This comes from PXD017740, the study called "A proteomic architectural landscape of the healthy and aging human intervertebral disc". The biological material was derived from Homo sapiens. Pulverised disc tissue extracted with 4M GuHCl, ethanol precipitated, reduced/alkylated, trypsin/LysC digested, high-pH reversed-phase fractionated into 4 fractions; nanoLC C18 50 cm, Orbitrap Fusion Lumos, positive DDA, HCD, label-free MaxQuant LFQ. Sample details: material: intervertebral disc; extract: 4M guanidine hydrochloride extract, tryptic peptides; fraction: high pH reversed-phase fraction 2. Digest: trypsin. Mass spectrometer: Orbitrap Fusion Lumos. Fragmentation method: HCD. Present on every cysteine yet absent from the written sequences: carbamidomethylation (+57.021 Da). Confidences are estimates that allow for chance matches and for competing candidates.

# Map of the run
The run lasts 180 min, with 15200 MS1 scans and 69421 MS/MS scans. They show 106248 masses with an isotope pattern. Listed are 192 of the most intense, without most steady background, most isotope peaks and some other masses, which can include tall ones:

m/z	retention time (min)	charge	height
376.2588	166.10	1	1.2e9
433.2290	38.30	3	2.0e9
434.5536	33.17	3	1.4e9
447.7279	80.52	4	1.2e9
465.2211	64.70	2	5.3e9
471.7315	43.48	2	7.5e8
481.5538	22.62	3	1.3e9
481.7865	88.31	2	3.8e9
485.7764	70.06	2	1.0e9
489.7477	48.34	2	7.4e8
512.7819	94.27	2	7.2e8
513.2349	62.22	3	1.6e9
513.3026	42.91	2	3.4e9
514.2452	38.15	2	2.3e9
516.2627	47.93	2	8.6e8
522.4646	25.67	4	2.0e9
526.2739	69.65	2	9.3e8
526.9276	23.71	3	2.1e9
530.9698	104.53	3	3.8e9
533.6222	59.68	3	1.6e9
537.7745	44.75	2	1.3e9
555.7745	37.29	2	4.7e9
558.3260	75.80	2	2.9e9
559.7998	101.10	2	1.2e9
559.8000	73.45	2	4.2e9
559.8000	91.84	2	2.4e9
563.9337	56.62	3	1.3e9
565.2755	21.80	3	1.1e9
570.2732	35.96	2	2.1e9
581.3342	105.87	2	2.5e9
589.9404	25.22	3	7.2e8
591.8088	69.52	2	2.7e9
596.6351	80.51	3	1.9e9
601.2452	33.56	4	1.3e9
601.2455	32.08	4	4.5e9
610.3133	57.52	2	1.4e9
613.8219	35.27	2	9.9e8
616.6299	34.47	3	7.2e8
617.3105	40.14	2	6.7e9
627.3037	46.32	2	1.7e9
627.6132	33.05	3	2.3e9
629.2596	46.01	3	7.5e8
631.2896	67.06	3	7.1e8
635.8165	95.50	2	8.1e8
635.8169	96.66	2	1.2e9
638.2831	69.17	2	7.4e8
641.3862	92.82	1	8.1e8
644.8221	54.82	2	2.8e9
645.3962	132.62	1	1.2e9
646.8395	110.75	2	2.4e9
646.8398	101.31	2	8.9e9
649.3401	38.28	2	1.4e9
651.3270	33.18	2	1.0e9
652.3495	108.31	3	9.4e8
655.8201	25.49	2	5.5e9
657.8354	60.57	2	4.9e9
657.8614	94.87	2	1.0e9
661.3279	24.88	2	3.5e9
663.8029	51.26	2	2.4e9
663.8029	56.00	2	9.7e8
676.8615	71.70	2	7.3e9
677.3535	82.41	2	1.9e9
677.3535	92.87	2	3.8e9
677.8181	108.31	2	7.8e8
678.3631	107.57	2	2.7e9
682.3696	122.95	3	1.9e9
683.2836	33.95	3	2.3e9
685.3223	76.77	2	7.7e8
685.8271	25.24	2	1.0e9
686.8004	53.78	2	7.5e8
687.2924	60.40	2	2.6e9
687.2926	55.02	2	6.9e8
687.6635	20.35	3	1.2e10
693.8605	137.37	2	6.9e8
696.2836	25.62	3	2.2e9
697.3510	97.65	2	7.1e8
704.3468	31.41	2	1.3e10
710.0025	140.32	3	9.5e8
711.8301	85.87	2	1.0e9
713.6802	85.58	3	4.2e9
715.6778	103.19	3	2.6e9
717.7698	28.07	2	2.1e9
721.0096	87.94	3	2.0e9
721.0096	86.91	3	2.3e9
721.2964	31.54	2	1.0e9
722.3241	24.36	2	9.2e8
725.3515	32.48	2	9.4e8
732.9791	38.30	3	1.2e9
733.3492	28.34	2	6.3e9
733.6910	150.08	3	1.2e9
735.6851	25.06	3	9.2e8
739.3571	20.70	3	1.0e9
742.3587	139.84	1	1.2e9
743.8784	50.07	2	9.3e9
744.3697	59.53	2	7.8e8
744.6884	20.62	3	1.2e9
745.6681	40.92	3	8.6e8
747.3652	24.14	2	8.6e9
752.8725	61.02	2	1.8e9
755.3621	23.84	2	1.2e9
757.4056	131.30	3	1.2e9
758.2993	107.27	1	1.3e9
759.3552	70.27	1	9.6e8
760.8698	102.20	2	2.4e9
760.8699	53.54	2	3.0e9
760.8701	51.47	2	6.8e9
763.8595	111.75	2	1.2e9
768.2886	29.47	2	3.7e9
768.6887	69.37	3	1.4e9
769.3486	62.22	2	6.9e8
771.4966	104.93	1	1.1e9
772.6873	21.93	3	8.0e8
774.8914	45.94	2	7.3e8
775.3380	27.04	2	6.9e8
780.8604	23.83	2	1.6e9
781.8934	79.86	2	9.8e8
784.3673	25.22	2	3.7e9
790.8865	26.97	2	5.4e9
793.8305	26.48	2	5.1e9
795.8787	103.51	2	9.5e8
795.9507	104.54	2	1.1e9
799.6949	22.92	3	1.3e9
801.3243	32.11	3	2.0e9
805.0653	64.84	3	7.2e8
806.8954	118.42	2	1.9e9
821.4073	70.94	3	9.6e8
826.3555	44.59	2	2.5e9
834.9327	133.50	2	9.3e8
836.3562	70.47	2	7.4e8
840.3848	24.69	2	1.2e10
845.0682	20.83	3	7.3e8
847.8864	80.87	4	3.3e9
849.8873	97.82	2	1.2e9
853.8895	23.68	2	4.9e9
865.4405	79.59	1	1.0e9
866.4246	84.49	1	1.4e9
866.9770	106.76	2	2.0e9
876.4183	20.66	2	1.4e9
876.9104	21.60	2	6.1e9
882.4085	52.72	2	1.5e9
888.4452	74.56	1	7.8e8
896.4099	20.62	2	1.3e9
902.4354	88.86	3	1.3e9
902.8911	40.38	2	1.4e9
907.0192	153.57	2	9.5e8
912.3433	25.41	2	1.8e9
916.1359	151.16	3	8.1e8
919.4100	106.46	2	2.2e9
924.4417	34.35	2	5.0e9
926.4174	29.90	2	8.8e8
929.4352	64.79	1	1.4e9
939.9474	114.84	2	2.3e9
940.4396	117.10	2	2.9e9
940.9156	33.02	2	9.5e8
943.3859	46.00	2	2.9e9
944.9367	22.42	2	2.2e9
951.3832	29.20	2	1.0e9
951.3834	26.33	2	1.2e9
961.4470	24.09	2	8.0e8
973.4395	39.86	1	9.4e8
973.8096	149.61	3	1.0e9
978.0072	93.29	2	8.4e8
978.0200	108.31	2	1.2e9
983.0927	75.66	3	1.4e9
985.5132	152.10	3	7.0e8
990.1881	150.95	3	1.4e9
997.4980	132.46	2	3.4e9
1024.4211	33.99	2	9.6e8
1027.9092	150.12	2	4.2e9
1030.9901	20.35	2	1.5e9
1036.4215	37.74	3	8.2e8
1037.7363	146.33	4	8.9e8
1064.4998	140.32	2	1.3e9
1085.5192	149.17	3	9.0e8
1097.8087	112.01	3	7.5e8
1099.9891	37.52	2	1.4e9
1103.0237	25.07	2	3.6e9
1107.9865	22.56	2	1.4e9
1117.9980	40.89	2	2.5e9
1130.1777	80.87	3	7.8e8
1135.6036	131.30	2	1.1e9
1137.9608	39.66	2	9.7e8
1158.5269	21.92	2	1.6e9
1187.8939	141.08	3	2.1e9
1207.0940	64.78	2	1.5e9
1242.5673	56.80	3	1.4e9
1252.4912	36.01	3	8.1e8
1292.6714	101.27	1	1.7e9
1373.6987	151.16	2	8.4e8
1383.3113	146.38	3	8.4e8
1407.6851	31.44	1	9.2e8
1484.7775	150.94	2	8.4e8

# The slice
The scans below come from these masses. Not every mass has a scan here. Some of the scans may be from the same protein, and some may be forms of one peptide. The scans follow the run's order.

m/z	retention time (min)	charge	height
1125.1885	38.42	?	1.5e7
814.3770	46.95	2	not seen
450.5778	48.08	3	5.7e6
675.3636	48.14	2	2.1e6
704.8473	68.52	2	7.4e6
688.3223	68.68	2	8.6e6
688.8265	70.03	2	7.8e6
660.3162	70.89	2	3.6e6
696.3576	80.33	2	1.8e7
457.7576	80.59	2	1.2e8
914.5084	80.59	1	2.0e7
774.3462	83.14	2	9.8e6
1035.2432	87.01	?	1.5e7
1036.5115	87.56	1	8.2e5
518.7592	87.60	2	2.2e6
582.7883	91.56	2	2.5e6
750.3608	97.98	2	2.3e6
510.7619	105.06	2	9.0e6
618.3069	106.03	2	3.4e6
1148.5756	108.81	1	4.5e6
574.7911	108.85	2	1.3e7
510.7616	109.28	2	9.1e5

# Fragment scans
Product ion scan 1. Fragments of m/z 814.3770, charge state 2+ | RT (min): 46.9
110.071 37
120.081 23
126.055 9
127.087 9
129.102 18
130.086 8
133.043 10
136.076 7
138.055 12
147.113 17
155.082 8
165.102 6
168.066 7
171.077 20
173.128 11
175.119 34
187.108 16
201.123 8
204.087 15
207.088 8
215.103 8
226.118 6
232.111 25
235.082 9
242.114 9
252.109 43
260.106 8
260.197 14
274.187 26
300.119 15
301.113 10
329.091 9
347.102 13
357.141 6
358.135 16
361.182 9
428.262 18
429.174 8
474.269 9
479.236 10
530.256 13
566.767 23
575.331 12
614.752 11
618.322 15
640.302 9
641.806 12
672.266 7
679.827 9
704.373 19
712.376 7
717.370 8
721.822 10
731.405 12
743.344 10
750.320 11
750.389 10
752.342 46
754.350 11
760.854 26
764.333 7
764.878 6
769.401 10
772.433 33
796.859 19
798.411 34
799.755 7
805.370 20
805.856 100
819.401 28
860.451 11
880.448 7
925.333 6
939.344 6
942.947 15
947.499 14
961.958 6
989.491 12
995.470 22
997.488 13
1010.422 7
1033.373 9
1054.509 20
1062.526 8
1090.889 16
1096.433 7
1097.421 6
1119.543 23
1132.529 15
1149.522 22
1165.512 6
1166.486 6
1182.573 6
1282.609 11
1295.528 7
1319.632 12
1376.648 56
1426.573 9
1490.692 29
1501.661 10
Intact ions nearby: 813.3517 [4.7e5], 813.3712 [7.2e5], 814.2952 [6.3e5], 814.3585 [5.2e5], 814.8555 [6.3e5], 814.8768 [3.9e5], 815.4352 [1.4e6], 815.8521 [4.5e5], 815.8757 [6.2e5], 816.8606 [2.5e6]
Fragment matches: 175.119: y1, 274.187: y2, 618.322: y5, 731.405: y6, 860.451: y7, 989.491: y8, 1149.522: y9, 1319.632: y11, 1376.648: y12, 1490.692: y13, 252.109: b2, 479.236: b5, 679.827: y12-H2O^2+, 235.082: b2-NH3, 805.370: precursor-H2O^2+, 110.071: imm(H), 133.043: imm(C(cam))
Leading candidate: HNGGLCEEISQEVR (prob. 0.99)

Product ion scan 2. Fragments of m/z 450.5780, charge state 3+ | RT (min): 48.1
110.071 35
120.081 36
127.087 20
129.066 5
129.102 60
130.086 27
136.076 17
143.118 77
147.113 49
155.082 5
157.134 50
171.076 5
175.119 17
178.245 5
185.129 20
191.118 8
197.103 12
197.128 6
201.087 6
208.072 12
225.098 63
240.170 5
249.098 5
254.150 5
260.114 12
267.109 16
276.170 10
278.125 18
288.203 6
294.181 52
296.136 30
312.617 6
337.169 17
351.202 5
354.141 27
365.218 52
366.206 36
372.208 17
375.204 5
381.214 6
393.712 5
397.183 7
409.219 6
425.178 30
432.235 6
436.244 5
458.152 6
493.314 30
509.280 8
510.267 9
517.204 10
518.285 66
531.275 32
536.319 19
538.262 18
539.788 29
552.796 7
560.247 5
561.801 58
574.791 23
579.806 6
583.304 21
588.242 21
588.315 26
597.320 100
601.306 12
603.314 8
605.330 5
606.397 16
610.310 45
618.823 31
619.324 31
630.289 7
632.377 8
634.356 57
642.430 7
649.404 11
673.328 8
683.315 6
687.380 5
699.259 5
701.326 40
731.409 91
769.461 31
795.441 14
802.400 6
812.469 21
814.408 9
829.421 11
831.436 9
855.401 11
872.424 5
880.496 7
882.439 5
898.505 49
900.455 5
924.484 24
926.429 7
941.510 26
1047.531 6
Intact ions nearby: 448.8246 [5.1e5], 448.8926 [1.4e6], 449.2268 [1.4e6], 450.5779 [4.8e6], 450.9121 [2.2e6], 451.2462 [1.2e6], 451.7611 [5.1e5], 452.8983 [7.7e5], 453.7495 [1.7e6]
Fragment matches: 147.113: y1, 294.181: y2, 365.218: y3, 536.319: y4, 649.404: y5, 812.469: y6, 941.510: y7, 539.788: y8^2+, 583.304: y9^2+, 618.823: y10^2+, 185.129: b2, 409.219: b4, 538.262: b5, 701.326: b6, 814.408: b7, 129.102: y1-H2O, 130.086: y1-NH3, 276.170: y2-H2O, 632.377: y5-NH3, 795.441: y6-NH3, 924.484: y7-NH3, 531.275: y8-NH3^2+, 574.791: y9-NH3^2+, 610.310: y10-NH3^2+, 254.150: b3-H2O, 683.315: b6-H2O, 157.134: a2, 510.267: a5, 673.328: a6, 278.125: int. ASH-H2O, 296.136: int. ASH, 354.141: int. SHE, 425.178: int. ASHE, 517.204: int. SHEY, 110.071: imm(H), 120.081: imm(F), 136.076: imm(Y), 619.324: y10^2+ isotope
Leading candidate: LASHEYLK[Carbamyl]AFK (prob. 0.90)

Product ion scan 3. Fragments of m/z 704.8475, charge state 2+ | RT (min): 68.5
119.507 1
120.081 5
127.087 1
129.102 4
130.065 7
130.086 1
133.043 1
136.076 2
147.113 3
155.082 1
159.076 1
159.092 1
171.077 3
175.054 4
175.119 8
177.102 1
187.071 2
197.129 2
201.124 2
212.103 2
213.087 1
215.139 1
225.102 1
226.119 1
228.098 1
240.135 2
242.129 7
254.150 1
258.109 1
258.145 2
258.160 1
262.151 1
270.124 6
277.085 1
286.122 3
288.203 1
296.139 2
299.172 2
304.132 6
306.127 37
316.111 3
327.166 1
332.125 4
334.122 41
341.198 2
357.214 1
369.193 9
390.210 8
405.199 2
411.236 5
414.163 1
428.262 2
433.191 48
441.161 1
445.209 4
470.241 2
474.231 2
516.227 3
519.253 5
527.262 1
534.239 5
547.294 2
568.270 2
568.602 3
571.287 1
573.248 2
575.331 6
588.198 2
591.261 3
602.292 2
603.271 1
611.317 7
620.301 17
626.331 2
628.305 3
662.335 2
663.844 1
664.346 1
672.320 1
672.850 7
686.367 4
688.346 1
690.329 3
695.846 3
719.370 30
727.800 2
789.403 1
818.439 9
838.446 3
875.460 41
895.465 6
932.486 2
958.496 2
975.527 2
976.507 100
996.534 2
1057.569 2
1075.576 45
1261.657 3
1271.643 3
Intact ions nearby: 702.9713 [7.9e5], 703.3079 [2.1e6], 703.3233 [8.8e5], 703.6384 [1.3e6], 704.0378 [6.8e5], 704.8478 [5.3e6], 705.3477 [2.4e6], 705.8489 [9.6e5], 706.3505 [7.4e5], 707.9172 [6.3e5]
Fragment matches: 175.119: y1, 262.151: y2, 390.210: y4, 519.253: y5, 620.301: y6, 719.370: y7, 818.439: y8, 875.460: y9, 976.507: y10, 1075.576: y11, 1261.657: y12, 334.122: b2, 433.191: b3, 534.239: b4, 591.261: b5, 690.329: b6, 789.403: b7, 602.292: y6-H2O, 603.271: y6-NH3, 958.496: y10-H2O, 1057.569: y11-H2O, 270.124: b2-CH4SO, 316.111: b2-H2O, 369.193: b3-CH4SO, 470.241: b4-CH4SO, 516.227: b4-H2O, 527.262: b5-CH4SO, 573.248: b5-H2O, 626.331: b6-CH4SO, 672.320: b6-H2O, 306.127: a2, 405.199: a3, 662.335: a6, 672.850: precursor-CH4SO^2+, 695.846: precursor-H2O^2+, 159.076: int. TG, 187.071: int. Q[Deamidated]G, 201.124: int. VT, 240.135: int. VTG-H2O, 258.109: int. Q[Deamidated]GA, 258.145: int. VTG, 357.214: int. VTGV, 159.092: imm(W)
Leading candidate: M[Oxidation]WVTGVVTQ[Deamidated]GASR (prob. 0.98)

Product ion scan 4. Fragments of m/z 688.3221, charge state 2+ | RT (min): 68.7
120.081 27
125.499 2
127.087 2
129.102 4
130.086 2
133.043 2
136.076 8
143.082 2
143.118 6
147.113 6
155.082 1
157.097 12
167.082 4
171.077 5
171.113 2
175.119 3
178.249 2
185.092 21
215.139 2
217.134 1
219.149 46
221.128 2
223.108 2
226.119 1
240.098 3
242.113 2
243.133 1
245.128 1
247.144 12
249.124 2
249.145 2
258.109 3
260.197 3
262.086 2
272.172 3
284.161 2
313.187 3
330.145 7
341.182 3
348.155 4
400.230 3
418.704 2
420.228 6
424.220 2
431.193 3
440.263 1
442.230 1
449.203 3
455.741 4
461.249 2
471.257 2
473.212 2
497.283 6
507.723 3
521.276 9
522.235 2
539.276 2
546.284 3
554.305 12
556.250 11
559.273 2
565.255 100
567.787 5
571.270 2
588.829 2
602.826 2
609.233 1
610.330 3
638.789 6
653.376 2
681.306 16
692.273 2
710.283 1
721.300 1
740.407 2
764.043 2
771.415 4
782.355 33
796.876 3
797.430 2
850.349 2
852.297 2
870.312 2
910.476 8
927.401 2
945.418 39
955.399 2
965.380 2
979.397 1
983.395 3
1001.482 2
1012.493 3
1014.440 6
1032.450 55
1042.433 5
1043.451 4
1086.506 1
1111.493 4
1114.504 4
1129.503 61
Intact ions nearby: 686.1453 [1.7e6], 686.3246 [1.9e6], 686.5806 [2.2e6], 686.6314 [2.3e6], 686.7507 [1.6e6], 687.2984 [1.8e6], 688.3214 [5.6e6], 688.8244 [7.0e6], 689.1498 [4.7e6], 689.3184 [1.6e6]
Fragment matches: 147.113: y1, 260.197: y2, 420.228: y3, 521.276: y4, 681.306: y5, 782.355: y6, 945.418: y7, 473.212: y7^2+, 1032.450: y8, 1129.503: y9, 565.255: y9^2+, 638.789: y10^2+, 247.144: b2, 129.102: y1-H2O, 130.086: y1-NH3, 927.401: y7-H2O, 1014.440: y8-H2O, 507.723: y8-H2O^2+, 1111.493: y9-H2O, 556.250: y9-H2O^2+, 219.149: a2, 157.097: int. PS-CO, 167.082: int. PS-H2O, 185.092: int. PS, 217.134: int. FP-CO, 245.128: int. FP, 262.086: int. TC, 330.145: int. PSY-H2O, 348.155: int. PSY, 449.203: int. PSYT, 609.233: int. PSYTC, 710.283: int. PSYTCT, 120.081: imm(F), 133.043: imm(C(cam)), 136.076: imm(Y)
Leading candidate: VFPSYTCTCLK (prob. 0.99)

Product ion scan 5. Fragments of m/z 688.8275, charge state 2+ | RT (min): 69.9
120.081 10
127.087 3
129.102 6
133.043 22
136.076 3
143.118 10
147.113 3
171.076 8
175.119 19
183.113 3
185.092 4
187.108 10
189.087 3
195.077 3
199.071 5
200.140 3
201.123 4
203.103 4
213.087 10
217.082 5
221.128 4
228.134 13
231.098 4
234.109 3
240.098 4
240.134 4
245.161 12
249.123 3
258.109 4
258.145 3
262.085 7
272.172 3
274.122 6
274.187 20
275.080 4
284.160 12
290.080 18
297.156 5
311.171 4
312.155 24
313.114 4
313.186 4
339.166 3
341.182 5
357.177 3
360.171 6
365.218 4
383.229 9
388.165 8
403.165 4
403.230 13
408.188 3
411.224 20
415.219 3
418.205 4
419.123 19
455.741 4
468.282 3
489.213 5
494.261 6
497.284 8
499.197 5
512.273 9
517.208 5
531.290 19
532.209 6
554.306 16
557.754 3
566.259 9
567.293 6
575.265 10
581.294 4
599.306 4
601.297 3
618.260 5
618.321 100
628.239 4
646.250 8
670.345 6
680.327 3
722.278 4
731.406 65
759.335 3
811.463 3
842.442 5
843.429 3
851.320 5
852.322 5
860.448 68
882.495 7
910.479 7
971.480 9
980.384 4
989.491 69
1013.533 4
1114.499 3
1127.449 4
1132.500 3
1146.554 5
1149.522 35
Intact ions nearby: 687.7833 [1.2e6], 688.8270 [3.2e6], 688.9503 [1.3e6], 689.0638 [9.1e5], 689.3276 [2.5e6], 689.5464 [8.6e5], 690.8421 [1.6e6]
Relative to scan 1, this peptide measures about 251.10 Da lighter. Recurring here: that scan's y1, y2, y5, y6, y7, y8 and y9. Shifted by that mass: scan 1's b5 to 228.134 (b3 here).
Fragment matches: 175.119: y1, 274.187: y2, 403.230: y3, 531.290: y4, 618.321: y5, 731.406: y6, 860.448: y7, 989.491: y8, 1149.522: y9, 575.265: y9^2+, 228.134: b3, 388.165: b4, 517.208: b5, 646.250: b6, 759.335: b7, 601.297: y5-NH3, 842.442: y7-H2O, 843.429: y7-NH3, 971.480: y8-H2O, 1132.500: y9-NH3, 566.259: y9-H2O^2+, 499.197: b5-H2O, 628.239: b6-H2O, 200.140: a3, 360.171: a4, 489.213: a5, 618.260: a6, 183.113: int. IS-H2O, 201.123: int. IS, 240.098: int. QE-H2O, 258.109: int. QE, 262.085: int. CE-CO, 274.122: int. LC, 290.080: int. CE, 339.166: int. QEV-H2O, 357.177: int. QEV, 403.165: int. LCE, 419.123: int. CEE, 532.209: int. LCEE, 133.043: imm(C(cam))
Leading candidate: GGLCEEISQEVR (prob. 0.99)

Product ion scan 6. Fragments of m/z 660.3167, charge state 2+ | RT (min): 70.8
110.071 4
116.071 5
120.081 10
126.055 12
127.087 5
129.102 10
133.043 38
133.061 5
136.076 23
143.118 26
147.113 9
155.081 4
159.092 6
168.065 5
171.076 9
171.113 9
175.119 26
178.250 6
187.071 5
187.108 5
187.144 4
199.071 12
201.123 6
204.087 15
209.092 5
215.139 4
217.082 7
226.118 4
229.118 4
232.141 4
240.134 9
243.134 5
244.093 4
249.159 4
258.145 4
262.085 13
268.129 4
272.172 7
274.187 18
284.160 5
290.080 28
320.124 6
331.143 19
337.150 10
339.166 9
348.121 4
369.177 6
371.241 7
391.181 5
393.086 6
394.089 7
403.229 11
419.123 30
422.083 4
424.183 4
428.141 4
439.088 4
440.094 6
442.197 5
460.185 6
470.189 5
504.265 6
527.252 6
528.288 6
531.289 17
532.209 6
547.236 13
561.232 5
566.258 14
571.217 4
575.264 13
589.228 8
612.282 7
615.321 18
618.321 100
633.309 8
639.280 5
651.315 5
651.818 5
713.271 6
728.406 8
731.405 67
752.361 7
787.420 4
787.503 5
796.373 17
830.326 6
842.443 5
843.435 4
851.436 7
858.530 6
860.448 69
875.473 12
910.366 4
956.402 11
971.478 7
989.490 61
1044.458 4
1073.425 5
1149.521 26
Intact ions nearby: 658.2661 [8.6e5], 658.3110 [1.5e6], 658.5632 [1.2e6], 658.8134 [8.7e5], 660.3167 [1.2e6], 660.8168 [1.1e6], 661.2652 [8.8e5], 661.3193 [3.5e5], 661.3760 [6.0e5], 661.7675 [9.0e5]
Compared with scan 5, this peptide measures about 57.02 Da lighter. Recurring here: scan 5's y3, y4, y5, y6, y7, y8, y9 and y9^2+. Shifted by that mass: scan 5's b3 to 171.113 (b2 here), b4 to 331.143 (b3 here), b5 to 460.185 (b4 here), b6 to 589.228 (b5 here).
Fragment matches: 175.119: y1, 274.187: y2, 403.229: y3, 531.289: y4, 618.321: y5, 731.405: y6, 860.448: y7, 989.490: y8, 1149.521: y9, 575.264: y9^2+, 171.113: b2, 331.143: b3, 460.185: b4, 589.228: b5, 842.443: y7-H2O, 971.478: y8-H2O, 566.258: y9-H2O^2+, 571.217: b5-H2O, 143.118: a2, 561.232: a5, 651.315: precursor-H2O^2+, 201.123: int. IS, 215.139: int. EI-CO, 229.118: int. EV, 243.134: int. EI, 262.085: int. CE-CO, 290.080: int. CE, 419.123: int. CEE, 532.209: int. LCEE, 133.043: imm(C(cam)), 651.818: precursor-H2O^2+ isotope
Leading candidate: GLCEEISQEVR (prob. 0.99)

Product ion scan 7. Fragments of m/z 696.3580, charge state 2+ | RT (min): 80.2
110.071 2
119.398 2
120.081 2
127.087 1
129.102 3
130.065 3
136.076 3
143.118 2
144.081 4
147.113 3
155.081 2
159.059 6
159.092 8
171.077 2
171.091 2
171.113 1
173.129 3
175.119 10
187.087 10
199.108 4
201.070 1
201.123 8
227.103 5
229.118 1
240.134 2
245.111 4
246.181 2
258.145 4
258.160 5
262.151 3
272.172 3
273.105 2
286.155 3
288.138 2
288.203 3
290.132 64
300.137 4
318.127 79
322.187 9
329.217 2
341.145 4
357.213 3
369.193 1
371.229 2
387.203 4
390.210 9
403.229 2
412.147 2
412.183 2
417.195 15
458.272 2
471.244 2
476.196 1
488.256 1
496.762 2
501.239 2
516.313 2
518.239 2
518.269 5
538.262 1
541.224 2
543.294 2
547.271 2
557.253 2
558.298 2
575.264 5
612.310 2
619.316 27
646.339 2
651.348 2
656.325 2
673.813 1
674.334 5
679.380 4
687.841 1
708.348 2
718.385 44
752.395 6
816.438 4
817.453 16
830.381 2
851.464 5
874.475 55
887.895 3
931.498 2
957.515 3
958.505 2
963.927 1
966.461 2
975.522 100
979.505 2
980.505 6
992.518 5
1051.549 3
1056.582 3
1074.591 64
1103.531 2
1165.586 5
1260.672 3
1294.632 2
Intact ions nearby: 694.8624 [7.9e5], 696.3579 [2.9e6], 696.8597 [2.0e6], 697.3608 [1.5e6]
Compared with scan 3, this peptide measures about 16.98 Da lighter. The peaks in common include scan 3's y1, y2 and y4.
Fragment matches: 175.119: y1, 262.151: y2, 390.210: y4, 518.269: y5, 619.316: y6, 718.385: y7, 817.453: y8, 874.475: y9, 975.522: y10, 1074.591: y11, 1260.672: y12, 318.127: b2, 417.195: b3, 518.239: b4, 575.264: b5, 674.334: b6, 501.239: y5-NH3, 957.515: y10-H2O, 1056.582: y11-H2O, 557.253: b5-H2O, 656.325: b6-H2O, 290.132: a2, 547.271: a5, 646.339: a6, 687.841: precursor-NH3^2+, 173.129: int. VT-CO, 201.123: int. VT, 240.134: int. VTG-H2O, 258.145: int. VTG, 258.160: int. WV-CO, 286.155: int. WV, 357.213: int. VTGV, 369.193: int. WVT-H2O, 387.203: int. WVT, 159.092: imm(W)
Leading candidate: MWVTGVVTQGASR (prob. 0.99)

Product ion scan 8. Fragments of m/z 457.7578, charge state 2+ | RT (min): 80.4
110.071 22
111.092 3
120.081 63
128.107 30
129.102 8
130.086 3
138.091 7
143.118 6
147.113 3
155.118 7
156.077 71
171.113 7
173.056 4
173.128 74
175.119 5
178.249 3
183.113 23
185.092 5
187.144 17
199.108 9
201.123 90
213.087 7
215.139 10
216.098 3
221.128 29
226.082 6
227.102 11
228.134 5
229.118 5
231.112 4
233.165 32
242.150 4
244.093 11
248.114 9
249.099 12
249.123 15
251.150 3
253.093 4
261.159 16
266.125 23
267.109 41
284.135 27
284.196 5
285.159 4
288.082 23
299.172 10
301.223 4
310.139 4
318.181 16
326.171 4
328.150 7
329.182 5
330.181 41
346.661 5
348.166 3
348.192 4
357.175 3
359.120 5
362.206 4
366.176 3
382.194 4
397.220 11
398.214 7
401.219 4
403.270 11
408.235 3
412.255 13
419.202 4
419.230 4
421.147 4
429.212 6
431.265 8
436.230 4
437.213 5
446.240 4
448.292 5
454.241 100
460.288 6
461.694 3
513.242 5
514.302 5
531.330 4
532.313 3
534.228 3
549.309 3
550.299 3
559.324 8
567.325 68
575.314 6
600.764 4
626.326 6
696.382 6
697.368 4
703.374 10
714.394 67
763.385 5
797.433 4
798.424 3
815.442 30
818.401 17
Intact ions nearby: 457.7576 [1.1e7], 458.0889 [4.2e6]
Fragment matches: 156.077: y1, 284.135: y2, 397.220: y3, 454.241: y4, 567.325: y5, 714.394: y6, 815.442: y7, 201.123: b2, 348.192: b3, 266.125: y2-H2O, 267.109: y2-NH3, 436.230: y4-H2O, 437.213: y4-NH3, 550.299: y5-NH3, 697.368: y6-NH3, 797.433: y7-H2O, 183.113: b2-H2O, 330.181: b3-H2O, 173.128: a2, 143.118: int. LG-CO, 171.113: int. LG, 221.128: int. TF-CO, 231.112: int. TF-H2O, 233.165: int. FL-CO, 242.150: int. LQ, 249.123: int. TF, 261.159: int. FL, 284.196: int. LGL, 299.172: int. GLQ, 318.181: int. FLG, 362.206: int. TFL, 412.255: int. LGLQ, 419.230: int. TFLG, 431.265: int. FLGL, 110.071: imm(H), 120.081: imm(F)
Leading candidate: VTFLGLQH (prob. 0.99)

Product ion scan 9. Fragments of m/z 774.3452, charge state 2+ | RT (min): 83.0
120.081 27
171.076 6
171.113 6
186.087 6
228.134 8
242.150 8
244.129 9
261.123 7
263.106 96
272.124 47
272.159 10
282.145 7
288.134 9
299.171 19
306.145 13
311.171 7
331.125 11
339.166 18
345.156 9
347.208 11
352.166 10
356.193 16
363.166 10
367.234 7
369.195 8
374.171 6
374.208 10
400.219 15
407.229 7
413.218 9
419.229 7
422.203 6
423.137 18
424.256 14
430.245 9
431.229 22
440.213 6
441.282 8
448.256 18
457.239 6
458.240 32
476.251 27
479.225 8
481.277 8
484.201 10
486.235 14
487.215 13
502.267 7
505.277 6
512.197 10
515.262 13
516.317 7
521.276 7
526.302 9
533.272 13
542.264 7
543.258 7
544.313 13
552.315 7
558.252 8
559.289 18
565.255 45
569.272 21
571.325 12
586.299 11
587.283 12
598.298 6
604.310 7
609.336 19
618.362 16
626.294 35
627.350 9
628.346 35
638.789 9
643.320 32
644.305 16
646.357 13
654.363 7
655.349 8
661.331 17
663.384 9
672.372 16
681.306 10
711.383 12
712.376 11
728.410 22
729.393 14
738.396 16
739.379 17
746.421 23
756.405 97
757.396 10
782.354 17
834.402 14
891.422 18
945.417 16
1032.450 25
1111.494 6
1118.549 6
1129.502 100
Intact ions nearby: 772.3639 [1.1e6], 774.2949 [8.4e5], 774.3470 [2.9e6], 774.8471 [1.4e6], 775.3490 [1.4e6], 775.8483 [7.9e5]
Against scan 4, the neutral mass is about 172.05 Da heavier. The peaks in common include that scan's y4, y5, y6, y7, y8, y9, y9^2+ and y10^2+.
Fragment matches: 521.276: y4, 681.306: y5, 782.354: y6, 945.417: y7, 1032.450: y8, 1129.502: y9, 565.255: y9^2+, 638.789: y10^2+, 272.124: b3, 1111.494: y9-H2O, 244.129: a3, 431.229: int. VFPS, 120.081: imm(F)
Leading candidate: GDVFPSYTCTCLK (prob. 0.99)

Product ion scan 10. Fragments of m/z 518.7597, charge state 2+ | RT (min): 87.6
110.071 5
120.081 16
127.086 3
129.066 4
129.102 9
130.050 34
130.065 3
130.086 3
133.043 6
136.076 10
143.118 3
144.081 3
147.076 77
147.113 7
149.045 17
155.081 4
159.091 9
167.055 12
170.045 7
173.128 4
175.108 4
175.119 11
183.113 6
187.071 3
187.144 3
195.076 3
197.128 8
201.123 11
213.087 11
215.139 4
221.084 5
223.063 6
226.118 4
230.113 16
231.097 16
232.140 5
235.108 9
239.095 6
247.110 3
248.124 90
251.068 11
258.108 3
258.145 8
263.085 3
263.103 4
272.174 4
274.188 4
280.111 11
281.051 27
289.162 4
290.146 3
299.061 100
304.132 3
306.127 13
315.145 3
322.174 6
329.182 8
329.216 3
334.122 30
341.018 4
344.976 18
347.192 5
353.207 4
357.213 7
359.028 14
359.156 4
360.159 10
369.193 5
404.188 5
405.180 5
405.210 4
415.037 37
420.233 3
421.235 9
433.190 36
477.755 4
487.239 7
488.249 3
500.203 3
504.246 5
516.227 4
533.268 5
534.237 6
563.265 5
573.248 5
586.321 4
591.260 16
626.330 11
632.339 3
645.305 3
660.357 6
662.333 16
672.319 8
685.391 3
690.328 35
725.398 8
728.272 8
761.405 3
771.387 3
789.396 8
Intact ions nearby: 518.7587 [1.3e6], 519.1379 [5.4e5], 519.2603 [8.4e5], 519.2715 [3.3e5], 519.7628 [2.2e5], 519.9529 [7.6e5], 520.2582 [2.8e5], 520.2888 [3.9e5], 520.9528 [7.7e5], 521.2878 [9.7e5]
Compared with scan 3, this peptide measures about 372.18 Da lighter. Shared peaks include that scan's b2, b3, b4, b5, b6 and b7. Moved by the same mass: that scan's y5 to 147.076 (y1 here), y6 to 248.124 (y2 here), y7 to 347.192 (y3 here).
Fragment matches: 147.076: y1, 248.124: y2, 347.192: y3, 334.122: b2, 433.190: b3, 534.237: b4, 591.260: b5, 690.328: b6, 789.396: b7, 129.066: y1-H2O, 130.050: y1-NH3, 230.113: y2-H2O, 231.097: y2-NH3, 329.182: y3-H2O, 586.321: y6-H2O, 685.391: y7-H2O, 369.193: b3-CH4SO, 516.227: b4-H2O, 573.248: b5-H2O, 626.330: b6-CH4SO, 672.319: b6-H2O, 725.398: b7-CH4SO, 771.387: b7-H2O, 306.127: a2, 563.265: a5, 662.333: a6, 761.405: a7, 173.128: int. VT-CO, 183.113: int. VT-H2O, 201.123: int. VT, 258.145: int. VTG, 357.213: int. VTGV, 159.091: imm(W)
Leading candidate: M[Oxidation]WVTGVVTQ (prob. 0.95)

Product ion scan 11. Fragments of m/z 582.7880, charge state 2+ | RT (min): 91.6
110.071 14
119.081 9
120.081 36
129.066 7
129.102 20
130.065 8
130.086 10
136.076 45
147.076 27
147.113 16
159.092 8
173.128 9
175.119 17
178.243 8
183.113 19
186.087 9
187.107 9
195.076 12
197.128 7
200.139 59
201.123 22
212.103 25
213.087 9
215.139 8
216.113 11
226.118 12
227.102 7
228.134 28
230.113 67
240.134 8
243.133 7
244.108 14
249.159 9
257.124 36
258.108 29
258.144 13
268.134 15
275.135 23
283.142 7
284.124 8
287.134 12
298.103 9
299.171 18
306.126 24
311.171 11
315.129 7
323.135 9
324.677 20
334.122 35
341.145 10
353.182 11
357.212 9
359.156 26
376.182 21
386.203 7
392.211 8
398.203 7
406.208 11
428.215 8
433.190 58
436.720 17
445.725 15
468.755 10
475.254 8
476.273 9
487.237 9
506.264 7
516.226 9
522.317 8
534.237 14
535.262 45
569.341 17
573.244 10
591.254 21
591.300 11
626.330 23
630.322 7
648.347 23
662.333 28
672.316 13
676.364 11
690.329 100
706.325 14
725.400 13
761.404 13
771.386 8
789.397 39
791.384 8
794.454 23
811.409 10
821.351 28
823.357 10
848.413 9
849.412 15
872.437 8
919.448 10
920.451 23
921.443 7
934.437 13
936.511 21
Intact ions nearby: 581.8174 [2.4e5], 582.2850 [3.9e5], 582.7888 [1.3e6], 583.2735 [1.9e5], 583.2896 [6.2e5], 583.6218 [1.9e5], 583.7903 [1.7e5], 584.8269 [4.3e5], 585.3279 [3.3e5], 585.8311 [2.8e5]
Relative to scan 10, the neutral mass is about 128.06 Da heavier. Shared peaks include scan 10's b2, b3, b4, b5, b6 and b7. Moved by the same mass: scan 10's y1 to 275.135 (y3 here), y2 to 376.182 (y4 here), y3 to 475.254 (y5 here).
Fragment matches: 147.076: y2, 275.135: y3, 376.182: y4, 475.254: y5, 334.122: b2, 433.190: b3, 534.237: b4, 591.254: b5, 690.329: b6, 789.397: b7, 129.066: y2-H2O, 257.124: y3-H2O, 258.108: y3-NH3, 359.156: y4-NH3, 516.226: b4-H2O, 573.244: b5-H2O, 626.330: b6-CH4SO, 672.316: b6-H2O, 725.400: b7-CH4SO, 771.386: b7-H2O, 872.437: b8-H2O, 306.126: a2, 662.333: a6, 761.404: a7, 240.134: int. VTG-H2O, 258.144: int. VTG, 287.134: int. TQG, 357.212: int. VTGV, 386.203: int. VTQG, 159.092: imm(W)
Leading candidate: M[Oxidation]WVTGVVTQGA (prob. 0.95)

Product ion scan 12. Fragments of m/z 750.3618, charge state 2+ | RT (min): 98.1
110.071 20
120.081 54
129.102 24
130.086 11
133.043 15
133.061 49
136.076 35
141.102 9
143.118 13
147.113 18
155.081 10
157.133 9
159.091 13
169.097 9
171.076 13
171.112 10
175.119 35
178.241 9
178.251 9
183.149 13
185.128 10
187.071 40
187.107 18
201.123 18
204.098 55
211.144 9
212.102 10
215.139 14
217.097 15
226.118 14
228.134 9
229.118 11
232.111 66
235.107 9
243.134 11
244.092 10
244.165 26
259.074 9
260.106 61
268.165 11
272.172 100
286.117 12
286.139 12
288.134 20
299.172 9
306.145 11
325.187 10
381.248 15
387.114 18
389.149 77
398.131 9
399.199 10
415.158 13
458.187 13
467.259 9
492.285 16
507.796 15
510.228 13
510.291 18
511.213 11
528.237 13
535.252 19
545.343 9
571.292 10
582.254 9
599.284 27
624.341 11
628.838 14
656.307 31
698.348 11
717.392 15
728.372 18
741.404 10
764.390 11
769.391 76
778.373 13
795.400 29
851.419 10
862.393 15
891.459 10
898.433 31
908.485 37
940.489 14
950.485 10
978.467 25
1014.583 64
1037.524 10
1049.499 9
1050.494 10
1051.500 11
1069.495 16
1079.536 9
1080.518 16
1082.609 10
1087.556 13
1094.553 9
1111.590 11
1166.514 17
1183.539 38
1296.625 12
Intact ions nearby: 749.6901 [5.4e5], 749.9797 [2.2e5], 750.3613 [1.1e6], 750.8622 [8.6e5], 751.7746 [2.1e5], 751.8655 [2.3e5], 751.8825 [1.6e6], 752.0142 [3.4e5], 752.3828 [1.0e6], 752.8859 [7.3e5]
Fragment matches: 133.061: y1, 204.098: y2, 260.106: b2, 389.149: b3, 599.284: b5, 656.307: b6, 769.391: b7, 898.433: b8, 1069.495: b10, 1183.539: b11, 1296.625: b12, 187.071: y2-NH3, 299.172: y3-H2O, 1094.553: y11-NH3, 1166.514: b11-NH3, 133.043: a1, 232.111: a2, 571.292: a5, 268.165: int. PLG, 286.117: int. NGN, 381.248: int. PLGL, 399.199: int. NGNI, 415.158: int. ENGN, 510.291: int. PLGLE
Leading candidate: CVEPLGLENGNIAN (prob. 0.99)

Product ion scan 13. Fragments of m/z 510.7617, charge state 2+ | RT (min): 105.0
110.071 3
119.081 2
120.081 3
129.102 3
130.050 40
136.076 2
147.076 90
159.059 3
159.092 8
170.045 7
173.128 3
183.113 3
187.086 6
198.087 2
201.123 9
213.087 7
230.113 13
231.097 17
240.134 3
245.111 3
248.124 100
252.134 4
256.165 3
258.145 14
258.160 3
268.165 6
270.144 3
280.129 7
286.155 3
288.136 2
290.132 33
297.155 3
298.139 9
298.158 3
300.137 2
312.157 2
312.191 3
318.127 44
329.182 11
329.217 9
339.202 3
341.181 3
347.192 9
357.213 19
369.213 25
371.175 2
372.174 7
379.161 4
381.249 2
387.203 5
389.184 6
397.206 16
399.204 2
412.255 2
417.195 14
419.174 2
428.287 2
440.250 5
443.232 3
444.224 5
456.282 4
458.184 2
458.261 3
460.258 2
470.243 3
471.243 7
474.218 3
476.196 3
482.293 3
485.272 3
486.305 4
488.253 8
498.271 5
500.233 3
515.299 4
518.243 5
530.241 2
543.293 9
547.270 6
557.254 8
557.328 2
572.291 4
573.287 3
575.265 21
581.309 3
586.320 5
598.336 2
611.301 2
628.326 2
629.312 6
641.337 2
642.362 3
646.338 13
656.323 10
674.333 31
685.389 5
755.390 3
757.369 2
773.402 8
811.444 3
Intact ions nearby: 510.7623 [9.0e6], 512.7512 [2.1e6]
Compared with scan 10, the neutral mass is about 16.00 Da lighter. Shared peaks include that scan's y1, y2 and y3. Shifted by that mass: scan 10's b2 to 318.127, b3 to 417.195, b4 to 518.243, b5 to 575.265, b6 to 674.333.
Fragment matches: 147.076: y1, 248.124: y2, 347.192: y3, 318.127: b2, 417.195: b3, 518.243: b4, 575.265: b5, 674.333: b6, 773.402: b7, 130.050: y1-NH3, 230.113: y2-H2O, 231.097: y2-NH3, 329.182: y3-H2O, 485.272: y5-H2O, 586.320: y6-H2O, 685.389: y7-H2O, 500.233: b4-H2O, 557.254: b5-H2O, 656.323: b6-H2O, 755.390: b7-H2O, 290.132: a2, 547.270: a5, 646.338: a6, 173.128: int. VT-CO, 183.113: int. VT-H2O, 201.123: int. VT, 240.134: int. VTG-H2O, 256.165: int. GVV, 258.145: int. VTG, 258.160: int. WV-CO, 286.155: int. WV, 357.213: int. VTGV, 387.203: int. WVT, 444.224: int. WVTG, 159.092: imm(W)
Leading candidate: MWVTGVVTQ (prob. 0.99)

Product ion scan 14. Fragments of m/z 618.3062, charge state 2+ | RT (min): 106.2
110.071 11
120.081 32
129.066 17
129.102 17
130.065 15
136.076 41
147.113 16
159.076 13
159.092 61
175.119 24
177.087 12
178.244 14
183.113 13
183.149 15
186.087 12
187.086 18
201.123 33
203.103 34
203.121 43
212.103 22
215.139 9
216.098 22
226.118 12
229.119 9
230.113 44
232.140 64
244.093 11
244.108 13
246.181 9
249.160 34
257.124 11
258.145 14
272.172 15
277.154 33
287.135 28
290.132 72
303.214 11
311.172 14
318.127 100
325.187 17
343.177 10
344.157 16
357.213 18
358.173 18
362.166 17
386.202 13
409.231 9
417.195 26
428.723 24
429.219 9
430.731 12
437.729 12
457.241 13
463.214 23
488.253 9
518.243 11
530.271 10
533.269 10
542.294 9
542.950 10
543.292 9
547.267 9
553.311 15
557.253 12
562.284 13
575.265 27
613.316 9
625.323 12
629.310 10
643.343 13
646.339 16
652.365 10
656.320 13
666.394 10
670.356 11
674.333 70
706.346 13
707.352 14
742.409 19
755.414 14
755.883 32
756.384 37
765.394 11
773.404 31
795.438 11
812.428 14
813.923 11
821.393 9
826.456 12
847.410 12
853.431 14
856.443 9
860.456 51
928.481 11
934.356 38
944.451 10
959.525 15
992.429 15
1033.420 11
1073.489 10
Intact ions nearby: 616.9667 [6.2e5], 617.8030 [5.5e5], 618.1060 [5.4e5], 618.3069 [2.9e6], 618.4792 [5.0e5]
Compared with scan 7, the neutral mass is about 156.10 Da lighter. Shared peaks include that scan's b2, b3, b4, b5 and b6. Shifted by that mass: scan 7's y5 to 362.166 (y4 here), y6 to 463.214 (y5 here), y7 to 562.284 (y6 here).
Fragment matches: 177.087: y2, 362.166: y4, 463.214: y5, 562.284: y6, 318.127: b2, 417.195: b3, 518.243: b4, 575.265: b5, 674.333: b6, 773.404: b7, 159.076: y2-H2O, 216.098: y3-H2O, 344.157: y4-H2O, 643.343: y7-H2O, 557.253: b5-H2O, 656.320: b6-H2O, 856.443: b8-H2O, 290.132: a2, 547.267: a5, 646.339: a6, 257.124: int. QGA, 258.145: int. VTG, 287.135: int. TQG, 357.213: int. VTGV, 358.173: int. TQGA, 386.202: int. VTQG, 159.092: imm(W)
Leading candidate: MWVTGVVTQGAS (prob. 0.99)

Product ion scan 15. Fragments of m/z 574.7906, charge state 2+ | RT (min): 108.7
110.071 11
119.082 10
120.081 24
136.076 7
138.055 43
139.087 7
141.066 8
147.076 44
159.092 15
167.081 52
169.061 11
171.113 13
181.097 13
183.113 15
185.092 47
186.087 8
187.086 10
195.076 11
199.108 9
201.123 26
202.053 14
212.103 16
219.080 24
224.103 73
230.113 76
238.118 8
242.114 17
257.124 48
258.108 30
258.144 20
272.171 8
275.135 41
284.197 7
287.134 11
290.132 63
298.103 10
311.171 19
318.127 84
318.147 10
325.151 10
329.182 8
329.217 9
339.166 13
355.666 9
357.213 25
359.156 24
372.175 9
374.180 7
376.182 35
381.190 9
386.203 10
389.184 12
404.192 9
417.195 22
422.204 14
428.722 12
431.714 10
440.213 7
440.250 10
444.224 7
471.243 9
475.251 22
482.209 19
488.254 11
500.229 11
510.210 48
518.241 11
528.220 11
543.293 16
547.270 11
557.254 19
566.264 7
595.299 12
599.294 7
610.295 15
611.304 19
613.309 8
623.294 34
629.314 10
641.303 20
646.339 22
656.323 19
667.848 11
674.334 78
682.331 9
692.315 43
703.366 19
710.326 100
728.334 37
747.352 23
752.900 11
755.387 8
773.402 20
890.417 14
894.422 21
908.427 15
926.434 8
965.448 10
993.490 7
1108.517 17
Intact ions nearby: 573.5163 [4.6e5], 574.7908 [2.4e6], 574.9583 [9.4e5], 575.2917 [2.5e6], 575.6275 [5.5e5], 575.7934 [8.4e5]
Relative to scan 11, the neutral mass is about 15.99 Da lighter. Shared peaks include scan 11's y2, y3, y4 and y5. Shifted by that mass: scan 11's b2 to 318.127, b3 to 417.195, b4 to 518.241, b6 to 674.334, b7 to 773.402.
Fragment matches: 147.076: y2, 275.135: y3, 376.182: y4, 475.251: y5, 318.127: b2, 417.195: b3, 518.241: b4, 674.334: b6, 773.402: b7, 257.124: y3-H2O, 258.108: y3-NH3, 359.156: y4-NH3, 500.229: b4-H2O, 557.254: b5-H2O, 656.323: b6-H2O, 755.387: b7-H2O, 290.132: a2, 646.339: a6, 258.144: int. VTG, 287.134: int. TQG, 311.171: int. VTQ-H2O, 329.182: int. VTQ, 357.213: int. VTGV, 386.203: int. VTQG, 444.224: int. WVTG, 159.092: imm(W)
Leading candidate: MWVTGVVTQGA (prob. 0.99)

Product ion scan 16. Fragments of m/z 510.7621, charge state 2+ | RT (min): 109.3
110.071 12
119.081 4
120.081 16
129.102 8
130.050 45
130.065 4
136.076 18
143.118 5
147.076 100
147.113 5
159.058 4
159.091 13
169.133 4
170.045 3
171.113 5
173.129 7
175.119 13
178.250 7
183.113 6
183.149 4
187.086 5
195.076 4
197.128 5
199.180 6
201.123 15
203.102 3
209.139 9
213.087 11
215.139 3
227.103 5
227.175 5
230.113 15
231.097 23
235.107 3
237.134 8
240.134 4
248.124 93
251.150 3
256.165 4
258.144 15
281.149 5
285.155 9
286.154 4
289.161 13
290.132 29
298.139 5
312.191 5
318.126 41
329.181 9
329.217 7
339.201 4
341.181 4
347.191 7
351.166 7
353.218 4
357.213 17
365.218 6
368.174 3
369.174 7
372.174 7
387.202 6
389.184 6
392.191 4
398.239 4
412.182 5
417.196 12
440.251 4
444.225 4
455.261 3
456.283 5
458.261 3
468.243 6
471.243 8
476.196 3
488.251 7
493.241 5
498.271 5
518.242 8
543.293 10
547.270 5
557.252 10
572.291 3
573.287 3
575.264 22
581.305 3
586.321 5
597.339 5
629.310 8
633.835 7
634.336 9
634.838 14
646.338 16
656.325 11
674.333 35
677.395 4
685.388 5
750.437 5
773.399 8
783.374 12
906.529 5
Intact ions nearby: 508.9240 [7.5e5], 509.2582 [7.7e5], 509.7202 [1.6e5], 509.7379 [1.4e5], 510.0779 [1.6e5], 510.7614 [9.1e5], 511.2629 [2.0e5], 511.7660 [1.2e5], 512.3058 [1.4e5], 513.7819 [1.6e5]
Same precursor as scan 13, but 4 min later. Recurring here: scan 13's b3, b4, b5, b6, b7, y1, y2 and y3.
Fragment matches: 147.076: y1, 248.124: y2, 347.191: y3, 318.126: b2, 417.196: b3, 518.242: b4, 575.264: b5, 674.333: b6, 773.399: b7, 130.050: y1-NH3, 230.113: y2-H2O, 231.097: y2-NH3, 329.181: y3-H2O, 586.321: y6-H2O, 685.388: y7-H2O, 557.252: b5-H2O, 656.325: b6-H2O, 290.132: a2, 547.270: a5, 646.338: a6, 173.129: int. VT-CO, 183.113: int. VT-H2O, 201.123: int. VT, 240.134: int. VTG-H2O, 256.165: int. GVV, 258.144: int. VTG, 286.154: int. WV, 357.213: int. VTGV, 387.202: int. WVT, 444.225: int. WVTG, 159.091: imm(W)
Leading candidate: MWVTGVVTQ (prob. 0.99)

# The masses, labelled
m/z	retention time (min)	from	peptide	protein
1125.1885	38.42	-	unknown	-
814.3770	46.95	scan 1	HNGGLCEEISQEVR	MFGE8
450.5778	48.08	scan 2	LASHEYLK[Carbamyl]AFK	MFGE8
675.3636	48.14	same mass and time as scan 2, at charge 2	LASHEYLK[Carbamyl]AFK	MFGE8
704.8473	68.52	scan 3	M[Oxidation]WVTGVVTQ[Deamidated]GASR	MFGE8
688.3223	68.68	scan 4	VFPSYTCTCLK	MFGE8
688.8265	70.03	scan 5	GGLCEEISQEVR	MFGE8
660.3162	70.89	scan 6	GLCEEISQEVR	MFGE8
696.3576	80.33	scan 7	MWVTGVVTQGASR	MFGE8
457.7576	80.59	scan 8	VTFLGLQH	MFGE8
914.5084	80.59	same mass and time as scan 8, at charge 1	VTFLGLQH	MFGE8
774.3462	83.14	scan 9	GDVFPSYTCTCLK	MFGE8
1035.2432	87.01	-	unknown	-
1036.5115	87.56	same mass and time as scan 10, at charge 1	M[Oxidation]WVTGVVTQ	MFGE8
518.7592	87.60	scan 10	M[Oxidation]WVTGVVTQ	MFGE8
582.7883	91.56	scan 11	M[Oxidation]WVTGVVTQGA	MFGE8
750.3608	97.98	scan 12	CVEPLGLENGNIAN	MFGE8
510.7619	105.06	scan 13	MWVTGVVTQ	MFGE8
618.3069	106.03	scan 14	MWVTGVVTQGAS	MFGE8
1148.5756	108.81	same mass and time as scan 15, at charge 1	MWVTGVVTQGA	MFGE8
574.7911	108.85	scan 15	MWVTGVVTQGA	MFGE8
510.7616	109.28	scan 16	MWVTGVVTQ	MFGE8

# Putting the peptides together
- Scans 1, 2, 3, 4, 5, 6, 7, 8, 9, 10, 11, 12, 13, 14, 15 and 16: 12 peptides of Lactadherin (MFGE8, Q08431). These scans cover residues 33-59, 70-83, 93-100 and 136-159 of its 387 residues.